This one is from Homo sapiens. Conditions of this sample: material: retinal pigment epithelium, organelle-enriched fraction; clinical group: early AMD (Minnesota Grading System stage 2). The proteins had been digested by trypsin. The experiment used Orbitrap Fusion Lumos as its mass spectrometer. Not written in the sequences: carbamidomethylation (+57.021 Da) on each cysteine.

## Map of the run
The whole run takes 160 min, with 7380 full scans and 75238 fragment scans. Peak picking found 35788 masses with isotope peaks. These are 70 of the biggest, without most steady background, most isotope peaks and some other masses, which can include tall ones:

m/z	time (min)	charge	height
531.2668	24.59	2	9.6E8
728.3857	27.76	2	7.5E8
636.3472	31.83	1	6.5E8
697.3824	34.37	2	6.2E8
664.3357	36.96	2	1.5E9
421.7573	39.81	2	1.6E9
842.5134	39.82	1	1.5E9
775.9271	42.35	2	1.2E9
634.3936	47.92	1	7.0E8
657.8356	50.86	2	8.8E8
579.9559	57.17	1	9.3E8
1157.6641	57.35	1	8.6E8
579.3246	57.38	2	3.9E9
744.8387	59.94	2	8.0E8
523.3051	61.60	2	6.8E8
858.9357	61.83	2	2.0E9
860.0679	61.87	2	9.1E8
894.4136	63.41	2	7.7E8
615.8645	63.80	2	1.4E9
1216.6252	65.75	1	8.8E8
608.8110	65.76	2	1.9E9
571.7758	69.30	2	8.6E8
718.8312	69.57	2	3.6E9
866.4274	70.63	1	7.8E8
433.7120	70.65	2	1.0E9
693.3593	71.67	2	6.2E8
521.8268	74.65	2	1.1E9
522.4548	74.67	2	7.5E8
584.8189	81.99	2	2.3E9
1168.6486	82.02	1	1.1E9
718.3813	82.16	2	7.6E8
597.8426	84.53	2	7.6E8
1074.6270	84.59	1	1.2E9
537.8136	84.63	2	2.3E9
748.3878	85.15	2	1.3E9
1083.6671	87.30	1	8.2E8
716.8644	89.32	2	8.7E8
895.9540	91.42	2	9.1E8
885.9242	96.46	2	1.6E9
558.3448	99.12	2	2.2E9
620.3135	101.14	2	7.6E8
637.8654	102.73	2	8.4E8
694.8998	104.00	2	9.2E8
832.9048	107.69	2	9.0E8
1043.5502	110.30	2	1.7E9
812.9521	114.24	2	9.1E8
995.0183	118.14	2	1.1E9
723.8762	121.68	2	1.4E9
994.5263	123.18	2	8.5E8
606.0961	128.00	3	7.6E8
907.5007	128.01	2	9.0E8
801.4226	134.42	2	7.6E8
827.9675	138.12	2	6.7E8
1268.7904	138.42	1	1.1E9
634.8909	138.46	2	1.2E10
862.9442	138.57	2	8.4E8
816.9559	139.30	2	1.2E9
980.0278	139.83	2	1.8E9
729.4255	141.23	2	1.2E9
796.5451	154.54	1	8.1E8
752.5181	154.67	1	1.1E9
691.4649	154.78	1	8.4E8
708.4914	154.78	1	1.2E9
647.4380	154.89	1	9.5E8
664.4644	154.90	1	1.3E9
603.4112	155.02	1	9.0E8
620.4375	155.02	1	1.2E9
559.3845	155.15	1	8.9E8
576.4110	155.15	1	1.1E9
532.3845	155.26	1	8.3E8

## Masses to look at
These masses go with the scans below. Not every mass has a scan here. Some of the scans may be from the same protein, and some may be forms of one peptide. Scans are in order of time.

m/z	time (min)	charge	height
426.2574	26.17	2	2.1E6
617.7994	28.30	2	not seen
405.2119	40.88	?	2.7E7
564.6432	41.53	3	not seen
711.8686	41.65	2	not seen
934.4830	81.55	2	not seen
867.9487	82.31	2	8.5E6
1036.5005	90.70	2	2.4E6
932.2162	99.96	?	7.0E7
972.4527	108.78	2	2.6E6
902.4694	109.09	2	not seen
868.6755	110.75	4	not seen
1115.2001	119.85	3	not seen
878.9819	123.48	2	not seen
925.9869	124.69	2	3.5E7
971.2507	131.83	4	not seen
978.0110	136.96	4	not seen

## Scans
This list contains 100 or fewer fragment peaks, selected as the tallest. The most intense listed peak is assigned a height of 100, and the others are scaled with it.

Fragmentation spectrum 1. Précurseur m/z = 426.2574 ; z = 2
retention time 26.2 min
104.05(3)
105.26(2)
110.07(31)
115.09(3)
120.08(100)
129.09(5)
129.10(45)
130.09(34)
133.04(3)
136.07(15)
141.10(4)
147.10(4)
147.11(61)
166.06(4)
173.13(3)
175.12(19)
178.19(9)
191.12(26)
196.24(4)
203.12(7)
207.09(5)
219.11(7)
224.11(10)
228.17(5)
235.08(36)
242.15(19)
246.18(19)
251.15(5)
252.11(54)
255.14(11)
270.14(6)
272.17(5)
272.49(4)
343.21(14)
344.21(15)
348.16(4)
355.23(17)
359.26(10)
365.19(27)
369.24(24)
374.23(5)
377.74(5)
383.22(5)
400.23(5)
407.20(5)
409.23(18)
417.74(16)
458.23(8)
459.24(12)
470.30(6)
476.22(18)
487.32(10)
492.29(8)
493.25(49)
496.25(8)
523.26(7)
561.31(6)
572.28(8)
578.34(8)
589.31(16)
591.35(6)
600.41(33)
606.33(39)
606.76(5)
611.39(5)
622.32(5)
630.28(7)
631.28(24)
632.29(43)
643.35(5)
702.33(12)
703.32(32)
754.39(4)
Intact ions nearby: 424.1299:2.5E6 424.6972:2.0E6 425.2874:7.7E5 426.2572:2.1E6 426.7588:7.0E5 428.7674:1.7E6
Match: NHIQLVK, 99%
Protein: Diablo IAP-binding mitochondrial protein (DIABLO, Q9NR28)
Ions assigned: 110.07: immonium H; 129.10: y1-H2O; 130.09: y1-NH3; 147.11: y1; 224.11: a2; 228.17: y2-H2O; 235.08: b2-NH3; 242.15: int(IQ); 246.18: y2; 251.15: int(HI); 252.11: b2; 348.16: b3-NH3; 355.23: int(IQL); 359.26: y3; 365.19: b3; 369.24: y6++; 417.74: precursor-NH3++; 470.30: y4-NH3; 476.22: b4-NH3; 487.32: y4; 492.29: int(HIQL); 493.25: b4; 578.34: a5; 589.31: b5-NH3; 600.41: y5; 606.33: b5

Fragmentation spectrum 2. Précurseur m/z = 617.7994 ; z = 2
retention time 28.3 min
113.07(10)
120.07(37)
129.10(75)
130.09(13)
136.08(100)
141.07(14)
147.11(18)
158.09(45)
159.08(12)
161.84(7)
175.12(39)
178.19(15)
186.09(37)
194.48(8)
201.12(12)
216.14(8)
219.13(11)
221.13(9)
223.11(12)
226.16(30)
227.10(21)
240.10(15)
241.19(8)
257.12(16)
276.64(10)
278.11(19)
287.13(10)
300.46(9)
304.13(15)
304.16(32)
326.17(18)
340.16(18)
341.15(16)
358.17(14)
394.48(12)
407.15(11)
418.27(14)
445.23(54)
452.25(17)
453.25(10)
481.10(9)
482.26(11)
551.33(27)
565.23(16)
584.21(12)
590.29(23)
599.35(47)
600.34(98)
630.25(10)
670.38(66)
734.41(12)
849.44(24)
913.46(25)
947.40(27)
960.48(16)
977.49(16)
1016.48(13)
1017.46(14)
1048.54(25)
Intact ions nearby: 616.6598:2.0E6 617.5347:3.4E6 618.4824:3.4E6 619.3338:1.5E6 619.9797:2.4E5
Match: ASYNEPKPEVT, 99%
Protein: Testis-expressed protein 2 (TEX2, Q8IWB9)
Ions assigned: 120.07: y1; 136.08: immonium Y; 141.07: b2-H2O; 159.08: b2; 201.12: y2-H2O; 219.13: y2; 304.13: b3-H2O; 326.17: int(PEV); 341.15: int(NEP); 407.15: int(YNE); 445.23: y4; 452.25: int(EPKP); 565.23: b5; 670.38: y6; 913.46: y8; 1016.48: b9

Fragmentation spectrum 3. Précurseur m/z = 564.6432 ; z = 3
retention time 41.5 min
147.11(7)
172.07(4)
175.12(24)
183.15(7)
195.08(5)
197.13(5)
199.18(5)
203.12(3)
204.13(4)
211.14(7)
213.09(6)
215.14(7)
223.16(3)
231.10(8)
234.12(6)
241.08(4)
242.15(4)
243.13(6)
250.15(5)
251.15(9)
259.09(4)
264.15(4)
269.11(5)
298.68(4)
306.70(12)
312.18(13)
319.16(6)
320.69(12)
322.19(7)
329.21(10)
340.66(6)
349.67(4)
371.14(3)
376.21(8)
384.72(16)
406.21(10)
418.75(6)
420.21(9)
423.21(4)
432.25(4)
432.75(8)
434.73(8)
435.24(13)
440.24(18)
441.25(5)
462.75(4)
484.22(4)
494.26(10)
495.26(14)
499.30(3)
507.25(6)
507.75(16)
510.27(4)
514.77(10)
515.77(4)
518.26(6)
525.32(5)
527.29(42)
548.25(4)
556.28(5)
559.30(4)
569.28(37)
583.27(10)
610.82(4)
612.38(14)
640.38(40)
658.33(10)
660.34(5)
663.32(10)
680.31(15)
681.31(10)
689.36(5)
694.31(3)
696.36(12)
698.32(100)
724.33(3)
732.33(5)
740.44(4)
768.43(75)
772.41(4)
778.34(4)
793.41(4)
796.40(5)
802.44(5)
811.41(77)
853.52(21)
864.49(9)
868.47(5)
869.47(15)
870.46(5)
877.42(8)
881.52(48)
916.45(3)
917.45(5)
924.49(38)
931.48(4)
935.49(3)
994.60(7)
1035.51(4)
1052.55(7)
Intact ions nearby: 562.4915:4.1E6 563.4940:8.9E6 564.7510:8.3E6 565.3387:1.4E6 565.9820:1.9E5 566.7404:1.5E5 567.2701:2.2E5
Match: LREQLQLLEEQHR, 99%
Protein: Plectin (PLEC, Q15149)
Ions assigned: 175.12: y1; 215.14: int(LE-CO); 231.10: int(EE-CO); 241.08: int(EE-H2O); 242.15: int(QL); 243.13: int(LE); 259.09: int(EE); 264.15: b4++; 312.18: y2; 320.69: b5++; 340.66: y5-H2O++; 376.21: b6-NH3++; 384.72: b6++; 406.21: y6++; 423.21: y3-NH3; 432.75: b7-NH3++; 440.24: y3; 462.75: y7++; 499.30: a4; 510.27: b4-NH3; 518.26: y8-NH3++; 527.29: b4; 569.28: y4; 612.38: a5; 640.38: b5; 680.31: y5-H2O; 698.32: y5; 740.44: a6; 768.43: b6; 811.41: y6; 853.52: a7; 864.49: b7-NH3; 881.52: b7; 924.49: y7; 994.60: b8; 1035.51: y8-NH3; 1052.55: y8

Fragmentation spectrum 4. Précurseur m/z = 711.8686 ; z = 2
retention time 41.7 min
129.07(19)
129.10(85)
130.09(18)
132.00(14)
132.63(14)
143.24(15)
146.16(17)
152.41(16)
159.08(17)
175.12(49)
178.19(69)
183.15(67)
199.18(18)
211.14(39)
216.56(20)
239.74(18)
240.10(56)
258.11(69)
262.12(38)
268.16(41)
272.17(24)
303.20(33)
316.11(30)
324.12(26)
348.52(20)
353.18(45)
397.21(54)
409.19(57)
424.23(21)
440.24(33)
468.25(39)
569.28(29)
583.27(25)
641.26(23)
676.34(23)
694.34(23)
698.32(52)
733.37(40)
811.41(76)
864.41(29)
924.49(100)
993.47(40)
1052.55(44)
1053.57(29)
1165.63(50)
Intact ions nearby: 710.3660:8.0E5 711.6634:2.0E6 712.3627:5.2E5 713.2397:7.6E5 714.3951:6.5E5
Against scan 3, this peptide measures about 269.19 Da lighter. Shared peaks include that scan's y1, y3, y4, y5, y6, y7 and y8. Moved by the same mass: that scan's b4 to 258.11 (b2 here).
Match: EQLQLLEEQHR, 99%
Protein: Plectin (PLEC, Q15149)
Ions assigned: 175.12: y1; 240.10: b2-H2O; 258.11: b2; 353.18: b3-H2O; 440.24: y3; 569.28: y4; 698.32: y5; 811.41: y6; 924.49: y7; 1052.55: y8; 1165.63: y9

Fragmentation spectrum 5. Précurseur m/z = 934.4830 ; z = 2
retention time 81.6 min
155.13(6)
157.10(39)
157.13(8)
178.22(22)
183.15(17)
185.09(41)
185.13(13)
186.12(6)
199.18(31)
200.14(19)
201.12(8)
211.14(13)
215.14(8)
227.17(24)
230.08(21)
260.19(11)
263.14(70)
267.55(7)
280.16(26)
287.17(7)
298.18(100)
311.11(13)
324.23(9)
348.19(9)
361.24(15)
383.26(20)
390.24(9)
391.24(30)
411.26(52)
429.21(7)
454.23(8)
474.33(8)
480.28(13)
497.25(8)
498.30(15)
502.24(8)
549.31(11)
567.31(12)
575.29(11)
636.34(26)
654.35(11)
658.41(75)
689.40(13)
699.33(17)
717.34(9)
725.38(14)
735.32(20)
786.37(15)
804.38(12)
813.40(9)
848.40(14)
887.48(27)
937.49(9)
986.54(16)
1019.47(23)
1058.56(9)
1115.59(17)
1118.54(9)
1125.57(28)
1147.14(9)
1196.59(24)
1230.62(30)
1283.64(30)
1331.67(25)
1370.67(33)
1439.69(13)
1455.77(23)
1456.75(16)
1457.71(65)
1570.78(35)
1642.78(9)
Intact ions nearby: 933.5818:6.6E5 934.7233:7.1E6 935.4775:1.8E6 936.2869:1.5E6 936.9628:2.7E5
Match: SPILSSSASTSTLSSAKPF, 99%
Protein: Testis-expressed protein 2 (TEX2, Q8IWB9)
Ions assigned: 157.10: a2; 183.15: int(PI-CO); 185.09: b2; 199.18: int(IL-CO); 200.14: int(AK); 201.12: int(LS); 211.14: int(PI); 215.14: int(TL); 227.17: int(IL); 263.14: y2; 280.16: b3-H2O; 287.17: int(SAK); 298.18: b3; 324.23: int(PIL); 383.26: a4; 391.24: y3; 411.26: b4; 480.28: b5-H2O; 498.30: b5; 549.31: y5; 567.31: b6-H2O; 636.34: y6; 654.35: b7-H2O; 725.38: b8-H2O; 937.49: y9; 1125.57: y11; 1196.59: y12; 1283.64: y13; 1370.67: y14; 1439.69: y15-H2O; 1457.71: y15; 1570.78: y16

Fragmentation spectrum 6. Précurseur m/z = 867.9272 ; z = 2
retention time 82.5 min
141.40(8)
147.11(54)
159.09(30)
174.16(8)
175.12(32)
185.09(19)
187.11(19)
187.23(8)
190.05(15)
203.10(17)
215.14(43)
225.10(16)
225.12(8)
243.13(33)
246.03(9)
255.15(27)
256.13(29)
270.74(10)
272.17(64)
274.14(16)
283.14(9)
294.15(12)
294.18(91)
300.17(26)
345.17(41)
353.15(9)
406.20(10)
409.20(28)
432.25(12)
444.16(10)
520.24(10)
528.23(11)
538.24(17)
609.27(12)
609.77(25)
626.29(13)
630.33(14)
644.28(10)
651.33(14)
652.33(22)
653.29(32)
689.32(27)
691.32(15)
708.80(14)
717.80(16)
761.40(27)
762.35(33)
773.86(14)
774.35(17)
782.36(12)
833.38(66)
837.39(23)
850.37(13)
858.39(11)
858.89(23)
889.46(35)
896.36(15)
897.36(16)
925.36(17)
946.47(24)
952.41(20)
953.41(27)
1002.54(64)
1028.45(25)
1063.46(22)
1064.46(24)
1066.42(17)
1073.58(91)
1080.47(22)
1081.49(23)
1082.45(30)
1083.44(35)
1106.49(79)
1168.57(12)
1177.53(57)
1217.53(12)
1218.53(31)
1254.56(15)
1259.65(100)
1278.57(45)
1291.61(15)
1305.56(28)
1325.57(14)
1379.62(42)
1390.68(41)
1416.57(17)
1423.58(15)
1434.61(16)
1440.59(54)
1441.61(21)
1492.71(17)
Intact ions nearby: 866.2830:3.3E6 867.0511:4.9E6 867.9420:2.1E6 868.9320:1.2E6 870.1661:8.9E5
Match: EILTTACLAAQCIDR, 99%
Protein: Myotubularin-related protein 9 (MTMR9, Q96QG7)
Ions assigned: 175.12: y1; 215.14: a2; 225.12: b2-H2O; 243.13: b2; 691.32: y5; 762.35: y6; 833.38: y7; 946.47: y8; 1106.49: y9; 1177.53: y10; 1278.57: y11; 1379.62: y12; 1492.71: y13
Probably mixed in: TTAAMWALQTVEKER/2 at m/z 867.94, with 203.10: b2; 274.14: b3; 345.17: b4; 432.25: y3; 761.40: y6; 889.46: y7; 1002.54: y8; 1073.58: y9; 1259.65: y10

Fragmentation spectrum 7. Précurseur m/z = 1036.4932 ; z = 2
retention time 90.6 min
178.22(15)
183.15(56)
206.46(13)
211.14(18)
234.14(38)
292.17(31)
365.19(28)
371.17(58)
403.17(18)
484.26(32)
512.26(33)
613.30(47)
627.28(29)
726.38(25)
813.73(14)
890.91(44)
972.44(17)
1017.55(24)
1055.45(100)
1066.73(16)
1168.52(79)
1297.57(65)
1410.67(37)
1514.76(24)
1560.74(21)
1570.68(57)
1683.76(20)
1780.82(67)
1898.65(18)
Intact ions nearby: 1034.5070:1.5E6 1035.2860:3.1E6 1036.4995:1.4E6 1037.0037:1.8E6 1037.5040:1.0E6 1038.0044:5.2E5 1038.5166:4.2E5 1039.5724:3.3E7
Match: KYPICIELGQQDDFMSK, 99%
Protein: Testis-expressed protein 2 (TEX2, Q8IWB9)
Ions assigned: 183.15: int(PI-CO); 211.14: int(PI); 234.14: y2; 292.17: b2; 365.19: y3; 371.17: int(PIC); 403.17: int(CIE); 484.26: int(PICI); 512.26: y4; 613.30: int(PICIE); 627.28: y5; 726.38: int(PICIEL); 890.91: y15++; 972.44: y16++; 1017.55: b8; 1055.45: y9; 1168.52: y10; 1297.57: y11; 1410.67: y12; 1560.74: b13; 1570.68: y13; 1683.76: y14; 1780.82: y15

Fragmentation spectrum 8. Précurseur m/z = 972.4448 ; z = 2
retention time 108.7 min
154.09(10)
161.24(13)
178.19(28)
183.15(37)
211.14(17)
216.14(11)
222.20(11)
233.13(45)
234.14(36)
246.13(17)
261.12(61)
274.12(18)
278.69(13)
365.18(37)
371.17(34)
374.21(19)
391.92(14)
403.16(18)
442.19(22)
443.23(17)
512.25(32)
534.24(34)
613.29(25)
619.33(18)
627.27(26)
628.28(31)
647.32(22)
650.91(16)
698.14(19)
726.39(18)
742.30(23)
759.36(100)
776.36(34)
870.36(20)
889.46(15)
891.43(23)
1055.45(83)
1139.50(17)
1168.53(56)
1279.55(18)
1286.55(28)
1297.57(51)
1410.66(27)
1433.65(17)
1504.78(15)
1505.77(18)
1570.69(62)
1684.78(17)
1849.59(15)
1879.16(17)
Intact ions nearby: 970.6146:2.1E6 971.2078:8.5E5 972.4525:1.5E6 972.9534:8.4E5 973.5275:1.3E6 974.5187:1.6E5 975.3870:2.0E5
Against scan 7, the neutral mass is about 128.10 Da lighter. The peaks in common include that scan's y3, y4, y5, y9, y10, y11, y12 and y13. Moved by the same mass: that scan's b8 to 889.46 (b7 here).
Match: YPICIELGQQDDFMSK, 99%
Protein: Testis-expressed protein 2 (TEX2, Q8IWB9)
Ions assigned: 183.15: int(PI-CO); 211.14: int(PI); 216.14: y2-H2O; 233.13: a2; 234.14: y2; 246.13: int(IC-CO); 261.12: b2; 274.12: int(IC); 365.18: y3; 371.17: int(PIC); 374.21: b3; 403.16: int(CIE); 512.25: y4; 534.24: b4; 619.33: a5; 627.27: y5; 647.32: b5; 742.30: y6; 776.36: b6; 870.36: y7; 889.46: b7; 1055.45: y9; 1168.53: y10; 1279.55: y11-H2O; 1297.57: y11; 1410.66: y12; 1570.69: y13

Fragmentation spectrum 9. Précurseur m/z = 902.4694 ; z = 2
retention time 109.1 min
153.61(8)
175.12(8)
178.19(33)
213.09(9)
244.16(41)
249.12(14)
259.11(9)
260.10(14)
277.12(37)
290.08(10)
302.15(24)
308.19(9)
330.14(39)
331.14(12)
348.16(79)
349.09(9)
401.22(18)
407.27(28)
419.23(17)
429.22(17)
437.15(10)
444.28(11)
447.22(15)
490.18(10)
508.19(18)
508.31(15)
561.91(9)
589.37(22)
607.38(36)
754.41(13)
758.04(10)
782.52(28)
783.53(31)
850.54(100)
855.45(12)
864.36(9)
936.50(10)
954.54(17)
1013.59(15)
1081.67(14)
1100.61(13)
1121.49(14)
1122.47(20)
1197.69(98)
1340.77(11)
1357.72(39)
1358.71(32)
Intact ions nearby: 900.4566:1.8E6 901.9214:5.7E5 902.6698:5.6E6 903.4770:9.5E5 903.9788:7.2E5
Match: EFAVCPSYPPIVTVPK, 99%
Protein: Myotubularin-related protein 9 (MTMR9, Q96QG7)
Ions assigned: 244.16: y2; 249.12: a2; 259.11: b2-H2O; 277.12: b2; 330.14: b3-H2O; 331.14: int(AVC); 348.16: b3; 407.27: int(PPIV); 419.23: a4; 429.22: b4-H2O; 444.28: y4; 447.22: b4; 508.19: int(CPSY); 508.31: int(PPIVT); 607.38: int(PPIVTV); 850.54: y8; 1013.59: y9; 1197.69: y11; 1357.72: y12

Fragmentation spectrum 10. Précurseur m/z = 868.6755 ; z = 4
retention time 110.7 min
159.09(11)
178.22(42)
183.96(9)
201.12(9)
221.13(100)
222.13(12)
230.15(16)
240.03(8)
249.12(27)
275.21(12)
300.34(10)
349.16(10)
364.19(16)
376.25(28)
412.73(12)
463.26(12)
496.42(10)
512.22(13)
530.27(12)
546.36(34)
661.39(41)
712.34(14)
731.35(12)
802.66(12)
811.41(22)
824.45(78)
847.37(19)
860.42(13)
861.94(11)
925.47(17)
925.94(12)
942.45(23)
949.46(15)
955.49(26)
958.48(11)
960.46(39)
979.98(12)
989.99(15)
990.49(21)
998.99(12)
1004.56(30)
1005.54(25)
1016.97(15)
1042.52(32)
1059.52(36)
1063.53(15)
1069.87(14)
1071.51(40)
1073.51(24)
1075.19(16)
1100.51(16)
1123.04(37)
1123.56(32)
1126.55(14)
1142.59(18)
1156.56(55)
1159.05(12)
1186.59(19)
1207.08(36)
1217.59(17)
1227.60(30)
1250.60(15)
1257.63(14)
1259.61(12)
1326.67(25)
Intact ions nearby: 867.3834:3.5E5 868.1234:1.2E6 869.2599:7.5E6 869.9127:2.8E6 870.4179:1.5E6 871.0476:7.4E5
Match: TFPNHYSIVTGLYEESHGIVANSMYDAVTKK, 99%
Protein: Bis(5'-adenosyl)-triphosphatase ENPP4 (ENPP4, Q9Y6X5)
Ions assigned: 201.12: int(SI); 221.13: a2; 230.15: int(TK); 249.12: b2; 275.21: y2; 349.16: int(PNH); 364.19: int(YSI); 376.25: y3; 412.73: y7++; 463.26: int(YSIV); 512.22: int(PNHY); 530.27: b9++; 546.36: y5; 661.39: y6; 712.34: int(PNHYSI); 824.45: y7; 847.37: b7; 925.47: y17++; 942.45: b8-H2O; 955.49: y8; 960.46: b8; 989.99: y18++; 990.49: y18++ isotope; 1016.97: b18++; 1042.52: y9; 1059.52: b9; 1071.51: y19++; 1073.51: b19++; 1075.19: y29+++; 1123.04: b20++; 1156.56: y10; 1207.08: y22++; 1217.59: b11; 1227.60: y11; 1250.60: b23-NH3++; 1326.67: y12

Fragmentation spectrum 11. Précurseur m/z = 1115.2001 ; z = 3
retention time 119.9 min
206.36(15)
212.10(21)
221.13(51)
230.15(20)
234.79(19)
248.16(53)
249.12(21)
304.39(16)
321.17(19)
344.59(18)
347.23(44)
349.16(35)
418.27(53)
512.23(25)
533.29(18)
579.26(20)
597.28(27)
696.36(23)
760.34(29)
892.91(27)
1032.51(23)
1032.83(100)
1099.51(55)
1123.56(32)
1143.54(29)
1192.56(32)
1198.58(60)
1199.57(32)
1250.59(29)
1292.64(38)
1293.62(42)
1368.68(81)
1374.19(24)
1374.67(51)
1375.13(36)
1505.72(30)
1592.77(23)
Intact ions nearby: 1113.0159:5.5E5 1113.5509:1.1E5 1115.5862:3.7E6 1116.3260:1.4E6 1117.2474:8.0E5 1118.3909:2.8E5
Against scan 10, the neutral mass is about 128.09 Da lighter. Recurring here: that scan's b2. Moved by the same mass: that scan's y3 to 248.16 (y2 here), y5 to 418.27 (y4 here), y6 to 533.29 (y5 here), y7 to 696.36 (y6 here), y11 to 1099.51 (y10 here).
Match: TFPNHYSIVTGLYEESHGIVANSMYDAVTK, 90%
Protein: Bis(5'-adenosyl)-triphosphatase ENPP4 (ENPP4, Q9Y6X5)
Ions assigned: 212.10: int(PN); 221.13: a2; 230.15: y2-H2O; 248.16: y2; 249.12: b2; 347.23: y3; 349.16: int(PNH); 418.27: y4; 533.29: y5; 579.26: b5-H2O; 597.28: b5; 696.36: y6; 760.34: b6; 1099.51: y10; 1143.54: b10-NH3; 1192.56: y22++; 1198.58: y11; 1199.57: b11-H2O; 1250.59: b23-NH3++; 1292.64: y24++; 1368.68: y13; 1374.19: y25++; 1505.72: y14; 1592.77: y15

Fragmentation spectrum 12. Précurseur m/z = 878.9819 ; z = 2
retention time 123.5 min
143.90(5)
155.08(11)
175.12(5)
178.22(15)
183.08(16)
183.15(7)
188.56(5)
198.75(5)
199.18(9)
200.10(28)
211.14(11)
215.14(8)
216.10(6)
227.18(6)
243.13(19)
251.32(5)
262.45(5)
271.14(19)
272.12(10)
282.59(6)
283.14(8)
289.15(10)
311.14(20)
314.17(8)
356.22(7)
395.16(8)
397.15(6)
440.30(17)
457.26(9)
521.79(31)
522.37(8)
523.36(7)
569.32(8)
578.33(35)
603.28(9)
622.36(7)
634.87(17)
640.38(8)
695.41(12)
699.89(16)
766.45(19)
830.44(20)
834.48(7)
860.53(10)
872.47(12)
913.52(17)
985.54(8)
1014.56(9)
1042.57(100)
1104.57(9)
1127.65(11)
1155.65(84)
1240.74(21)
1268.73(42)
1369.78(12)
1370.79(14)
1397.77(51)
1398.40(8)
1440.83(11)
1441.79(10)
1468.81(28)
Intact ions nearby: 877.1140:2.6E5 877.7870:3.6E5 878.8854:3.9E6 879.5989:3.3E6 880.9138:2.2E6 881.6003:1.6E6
Match: GIIRPGTAFELLEAQAA, 99%
Protein: Plectin (PLEC, Q15149)
Ions assigned: 155.08: int(PG); 199.18: int(II-CO); 200.10: int(AQ); 215.14: int(EL-CO); 227.18: int(II); 243.13: int(EL); 271.14: y3-H2O; 272.12: y3-NH3; 289.15: y3; 314.17: int(LEA); 356.22: int(ELL); 440.30: b4; 457.26: b9++; 521.79: b10++; 569.32: b11-H2O++; 578.33: b11++; 634.87: b12++; 695.41: b7; 766.45: b8; 913.52: b9; 1042.57: b10; 1127.65: a11; 1155.65: b11; 1240.74: a12; 1268.73: b12; 1369.78: a13; 1370.79: a13 isotope; 1397.77: b13; 1468.81: b14

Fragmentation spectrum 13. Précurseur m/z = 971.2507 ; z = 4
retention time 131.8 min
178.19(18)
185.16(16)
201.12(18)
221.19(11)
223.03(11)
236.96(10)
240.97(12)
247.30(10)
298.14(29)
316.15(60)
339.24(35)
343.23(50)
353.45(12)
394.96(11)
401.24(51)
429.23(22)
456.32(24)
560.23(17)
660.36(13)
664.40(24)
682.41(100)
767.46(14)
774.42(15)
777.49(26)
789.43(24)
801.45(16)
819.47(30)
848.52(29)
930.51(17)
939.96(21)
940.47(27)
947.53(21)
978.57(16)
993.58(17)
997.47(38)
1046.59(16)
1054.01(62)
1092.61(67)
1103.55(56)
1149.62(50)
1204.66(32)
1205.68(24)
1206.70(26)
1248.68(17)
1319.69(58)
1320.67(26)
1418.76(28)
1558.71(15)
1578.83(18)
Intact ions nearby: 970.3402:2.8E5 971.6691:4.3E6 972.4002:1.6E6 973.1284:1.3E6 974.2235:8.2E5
Match: LSDIPLKPEVLAEDGVVLDSEDEVDSAVQHPELPVK, 99%
Protein: Testis-expressed protein 2 (TEX2, Q8IWB9)
Ions assigned: 201.12: b2; 298.14: b3-H2O; 316.15: b3; 339.24: int(PLK); 343.23: y3; 401.24: y7-H2O++; 429.23: b4; 456.32: y4; 660.36: y12++; 664.40: y6-H2O; 682.41: y6; 767.46: b7; 774.42: y14++; 789.43: b15++; 801.45: y7-H2O; 819.47: y7; 930.51: y8-NH3; 939.96: y17++; 947.53: y8; 993.58: b9; 997.47: y18++; 1046.59: y9; 1054.01: y19++; 1092.61: b10; 1103.55: y20++; 1204.66: y11; 1319.69: y12; 1418.76: y13

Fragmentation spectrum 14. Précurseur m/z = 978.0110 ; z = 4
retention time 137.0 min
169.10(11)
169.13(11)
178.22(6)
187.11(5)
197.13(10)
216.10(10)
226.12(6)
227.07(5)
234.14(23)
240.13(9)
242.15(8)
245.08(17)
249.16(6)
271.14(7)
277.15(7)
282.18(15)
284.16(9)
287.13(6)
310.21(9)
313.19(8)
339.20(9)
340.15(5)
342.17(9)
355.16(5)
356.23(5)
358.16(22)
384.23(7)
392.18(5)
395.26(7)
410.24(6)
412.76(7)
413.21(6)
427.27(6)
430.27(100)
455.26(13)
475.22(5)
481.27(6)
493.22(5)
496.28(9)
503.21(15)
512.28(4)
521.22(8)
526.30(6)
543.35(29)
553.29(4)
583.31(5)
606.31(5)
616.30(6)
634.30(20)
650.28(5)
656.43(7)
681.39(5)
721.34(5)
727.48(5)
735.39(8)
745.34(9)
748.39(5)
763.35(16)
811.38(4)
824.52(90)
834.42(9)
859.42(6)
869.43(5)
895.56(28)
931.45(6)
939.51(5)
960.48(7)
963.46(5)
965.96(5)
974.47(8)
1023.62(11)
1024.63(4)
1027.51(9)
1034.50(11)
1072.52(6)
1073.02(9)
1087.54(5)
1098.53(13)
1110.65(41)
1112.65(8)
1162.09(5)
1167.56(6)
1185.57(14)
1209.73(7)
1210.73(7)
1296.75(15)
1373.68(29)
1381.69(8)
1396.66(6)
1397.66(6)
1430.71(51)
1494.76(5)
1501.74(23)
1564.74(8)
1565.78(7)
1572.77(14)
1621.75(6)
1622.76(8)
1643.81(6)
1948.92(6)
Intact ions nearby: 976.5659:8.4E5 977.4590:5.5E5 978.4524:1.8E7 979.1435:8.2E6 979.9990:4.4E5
Match: EDLYLEPQVGHDPAGPAASPVLADGLSVSQAPAILPVSK, 99%
Protein: Testis-expressed protein 2 (TEX2, Q8IWB9)
Ions assigned: 169.10: int(PA); 169.13: int(PV-CO); 187.11: int(SV); 197.13: int(PV); 216.10: int(SQ); 226.12: int(PQ); 227.07: b2-H2O; 234.14: y2; 240.13: int(PAA); 245.08: b2; 249.16: int(LY-CO); 277.15: int(LY); 282.18: int(PAI); 284.16: int(SPV); 287.13: int(SQA); 310.21: int(PVL); 340.15: b3-H2O; 355.16: int(EPQ); 358.16: b3; 392.18: int(DLY); 395.26: int(PAIL); 412.76: y8++; 430.27: y4; 496.28: int(PVLAD); 503.21: b4-H2O; 521.22: b4; 543.35: y5; 606.31: a5; 616.30: b5-H2O; 634.30: b5; 656.43: y6; 727.48: y7; 745.34: b6-H2O; 763.35: b6; 811.38: b15++; 824.52: y8; 895.56: y9; 965.96: b19-NH3++; 974.47: b19++; 1023.62: y10; 1072.52: b21++; 1073.02: b21++ isotope; 1087.54: b9; 1110.65: y11; 1209.73: y12; 1210.73: y12 isotope; 1296.75: y13; 1396.66: b12; 1397.66: b12 isotope; 1564.74: b14; 1621.75: b15; 1622.76: b15 isotope
Probably mixed in: ALGAAAAGPELAELQEMWK/2 at m/z 978.50, with 242.15: b3; 313.19: b4; 384.23: b5; 455.26: b6; 526.30: b7; 834.42: y6; 963.46: y7; 1034.50: y8; 1373.68: y11; 1430.71: y12; 1501.74: y13; 1572.77: y14; 1643.81: y15

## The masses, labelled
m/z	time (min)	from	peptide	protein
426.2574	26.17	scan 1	NHIQLVK	DIABLO
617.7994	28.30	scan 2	ASYNEPKPEVT	TEX2
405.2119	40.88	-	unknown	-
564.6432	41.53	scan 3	LREQLQLLEEQHR	PLEC
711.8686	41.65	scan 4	EQLQLLEEQHR	PLEC
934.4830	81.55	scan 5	SPILSSSASTSTLSSAKPF	TEX2
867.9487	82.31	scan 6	EILTTACLAAQCIDR	MTMR9
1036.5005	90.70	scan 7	KYPICIELGQQDDFMSK	TEX2
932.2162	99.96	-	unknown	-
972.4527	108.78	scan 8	YPICIELGQQDDFMSK	TEX2
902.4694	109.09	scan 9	EFAVCPSYPPIVTVPK	MTMR9
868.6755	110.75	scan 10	TFPNHYSIVTGLYEESHGIVANSMYDAVTKK	ENPP4
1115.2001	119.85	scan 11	TFPNHYSIVTGLYEESHGIVANSMYDAVTK	ENPP4
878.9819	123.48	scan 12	GIIRPGTAFELLEAQAA	PLEC
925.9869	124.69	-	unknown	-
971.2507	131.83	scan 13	LSDIPLKPEVLAEDGVVLDSEDEVDSAVQHPELPVK	TEX2
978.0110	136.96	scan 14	EDLYLEPQVGHDPAGPAASPVLADGLSVSQAPAILPVSK	TEX2

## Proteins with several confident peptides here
- Scans 2, 5, 7, 8, 13 and 14: 6 peptides of Testis-expressed protein 2 (TEX2, Q8IWB9). These scans cover residues 73-111, 170-188, 439-474, 592-602 and 632-648 of its 1127 residues.
- Scans 3, 4 and 12: 3 peptides of Plectin (PLEC, Q15149). These scans cover residues 2731-2743 and 4093-4109 of its 4684 residues.
- Scans 6 and 9: 2 peptides of Myotubularin-related protein 9 (MTMR9, Q96QG7). These scans cover residues 151-166 and 310-324 of its 549 residues.
- Scans 10 and 11: 2 peptides of Bis(5'-adenosyl)-triphosphatase ENPP4 (ENPP4, Q9Y6X5). These scans cover residues 70-100 of its 453 residues.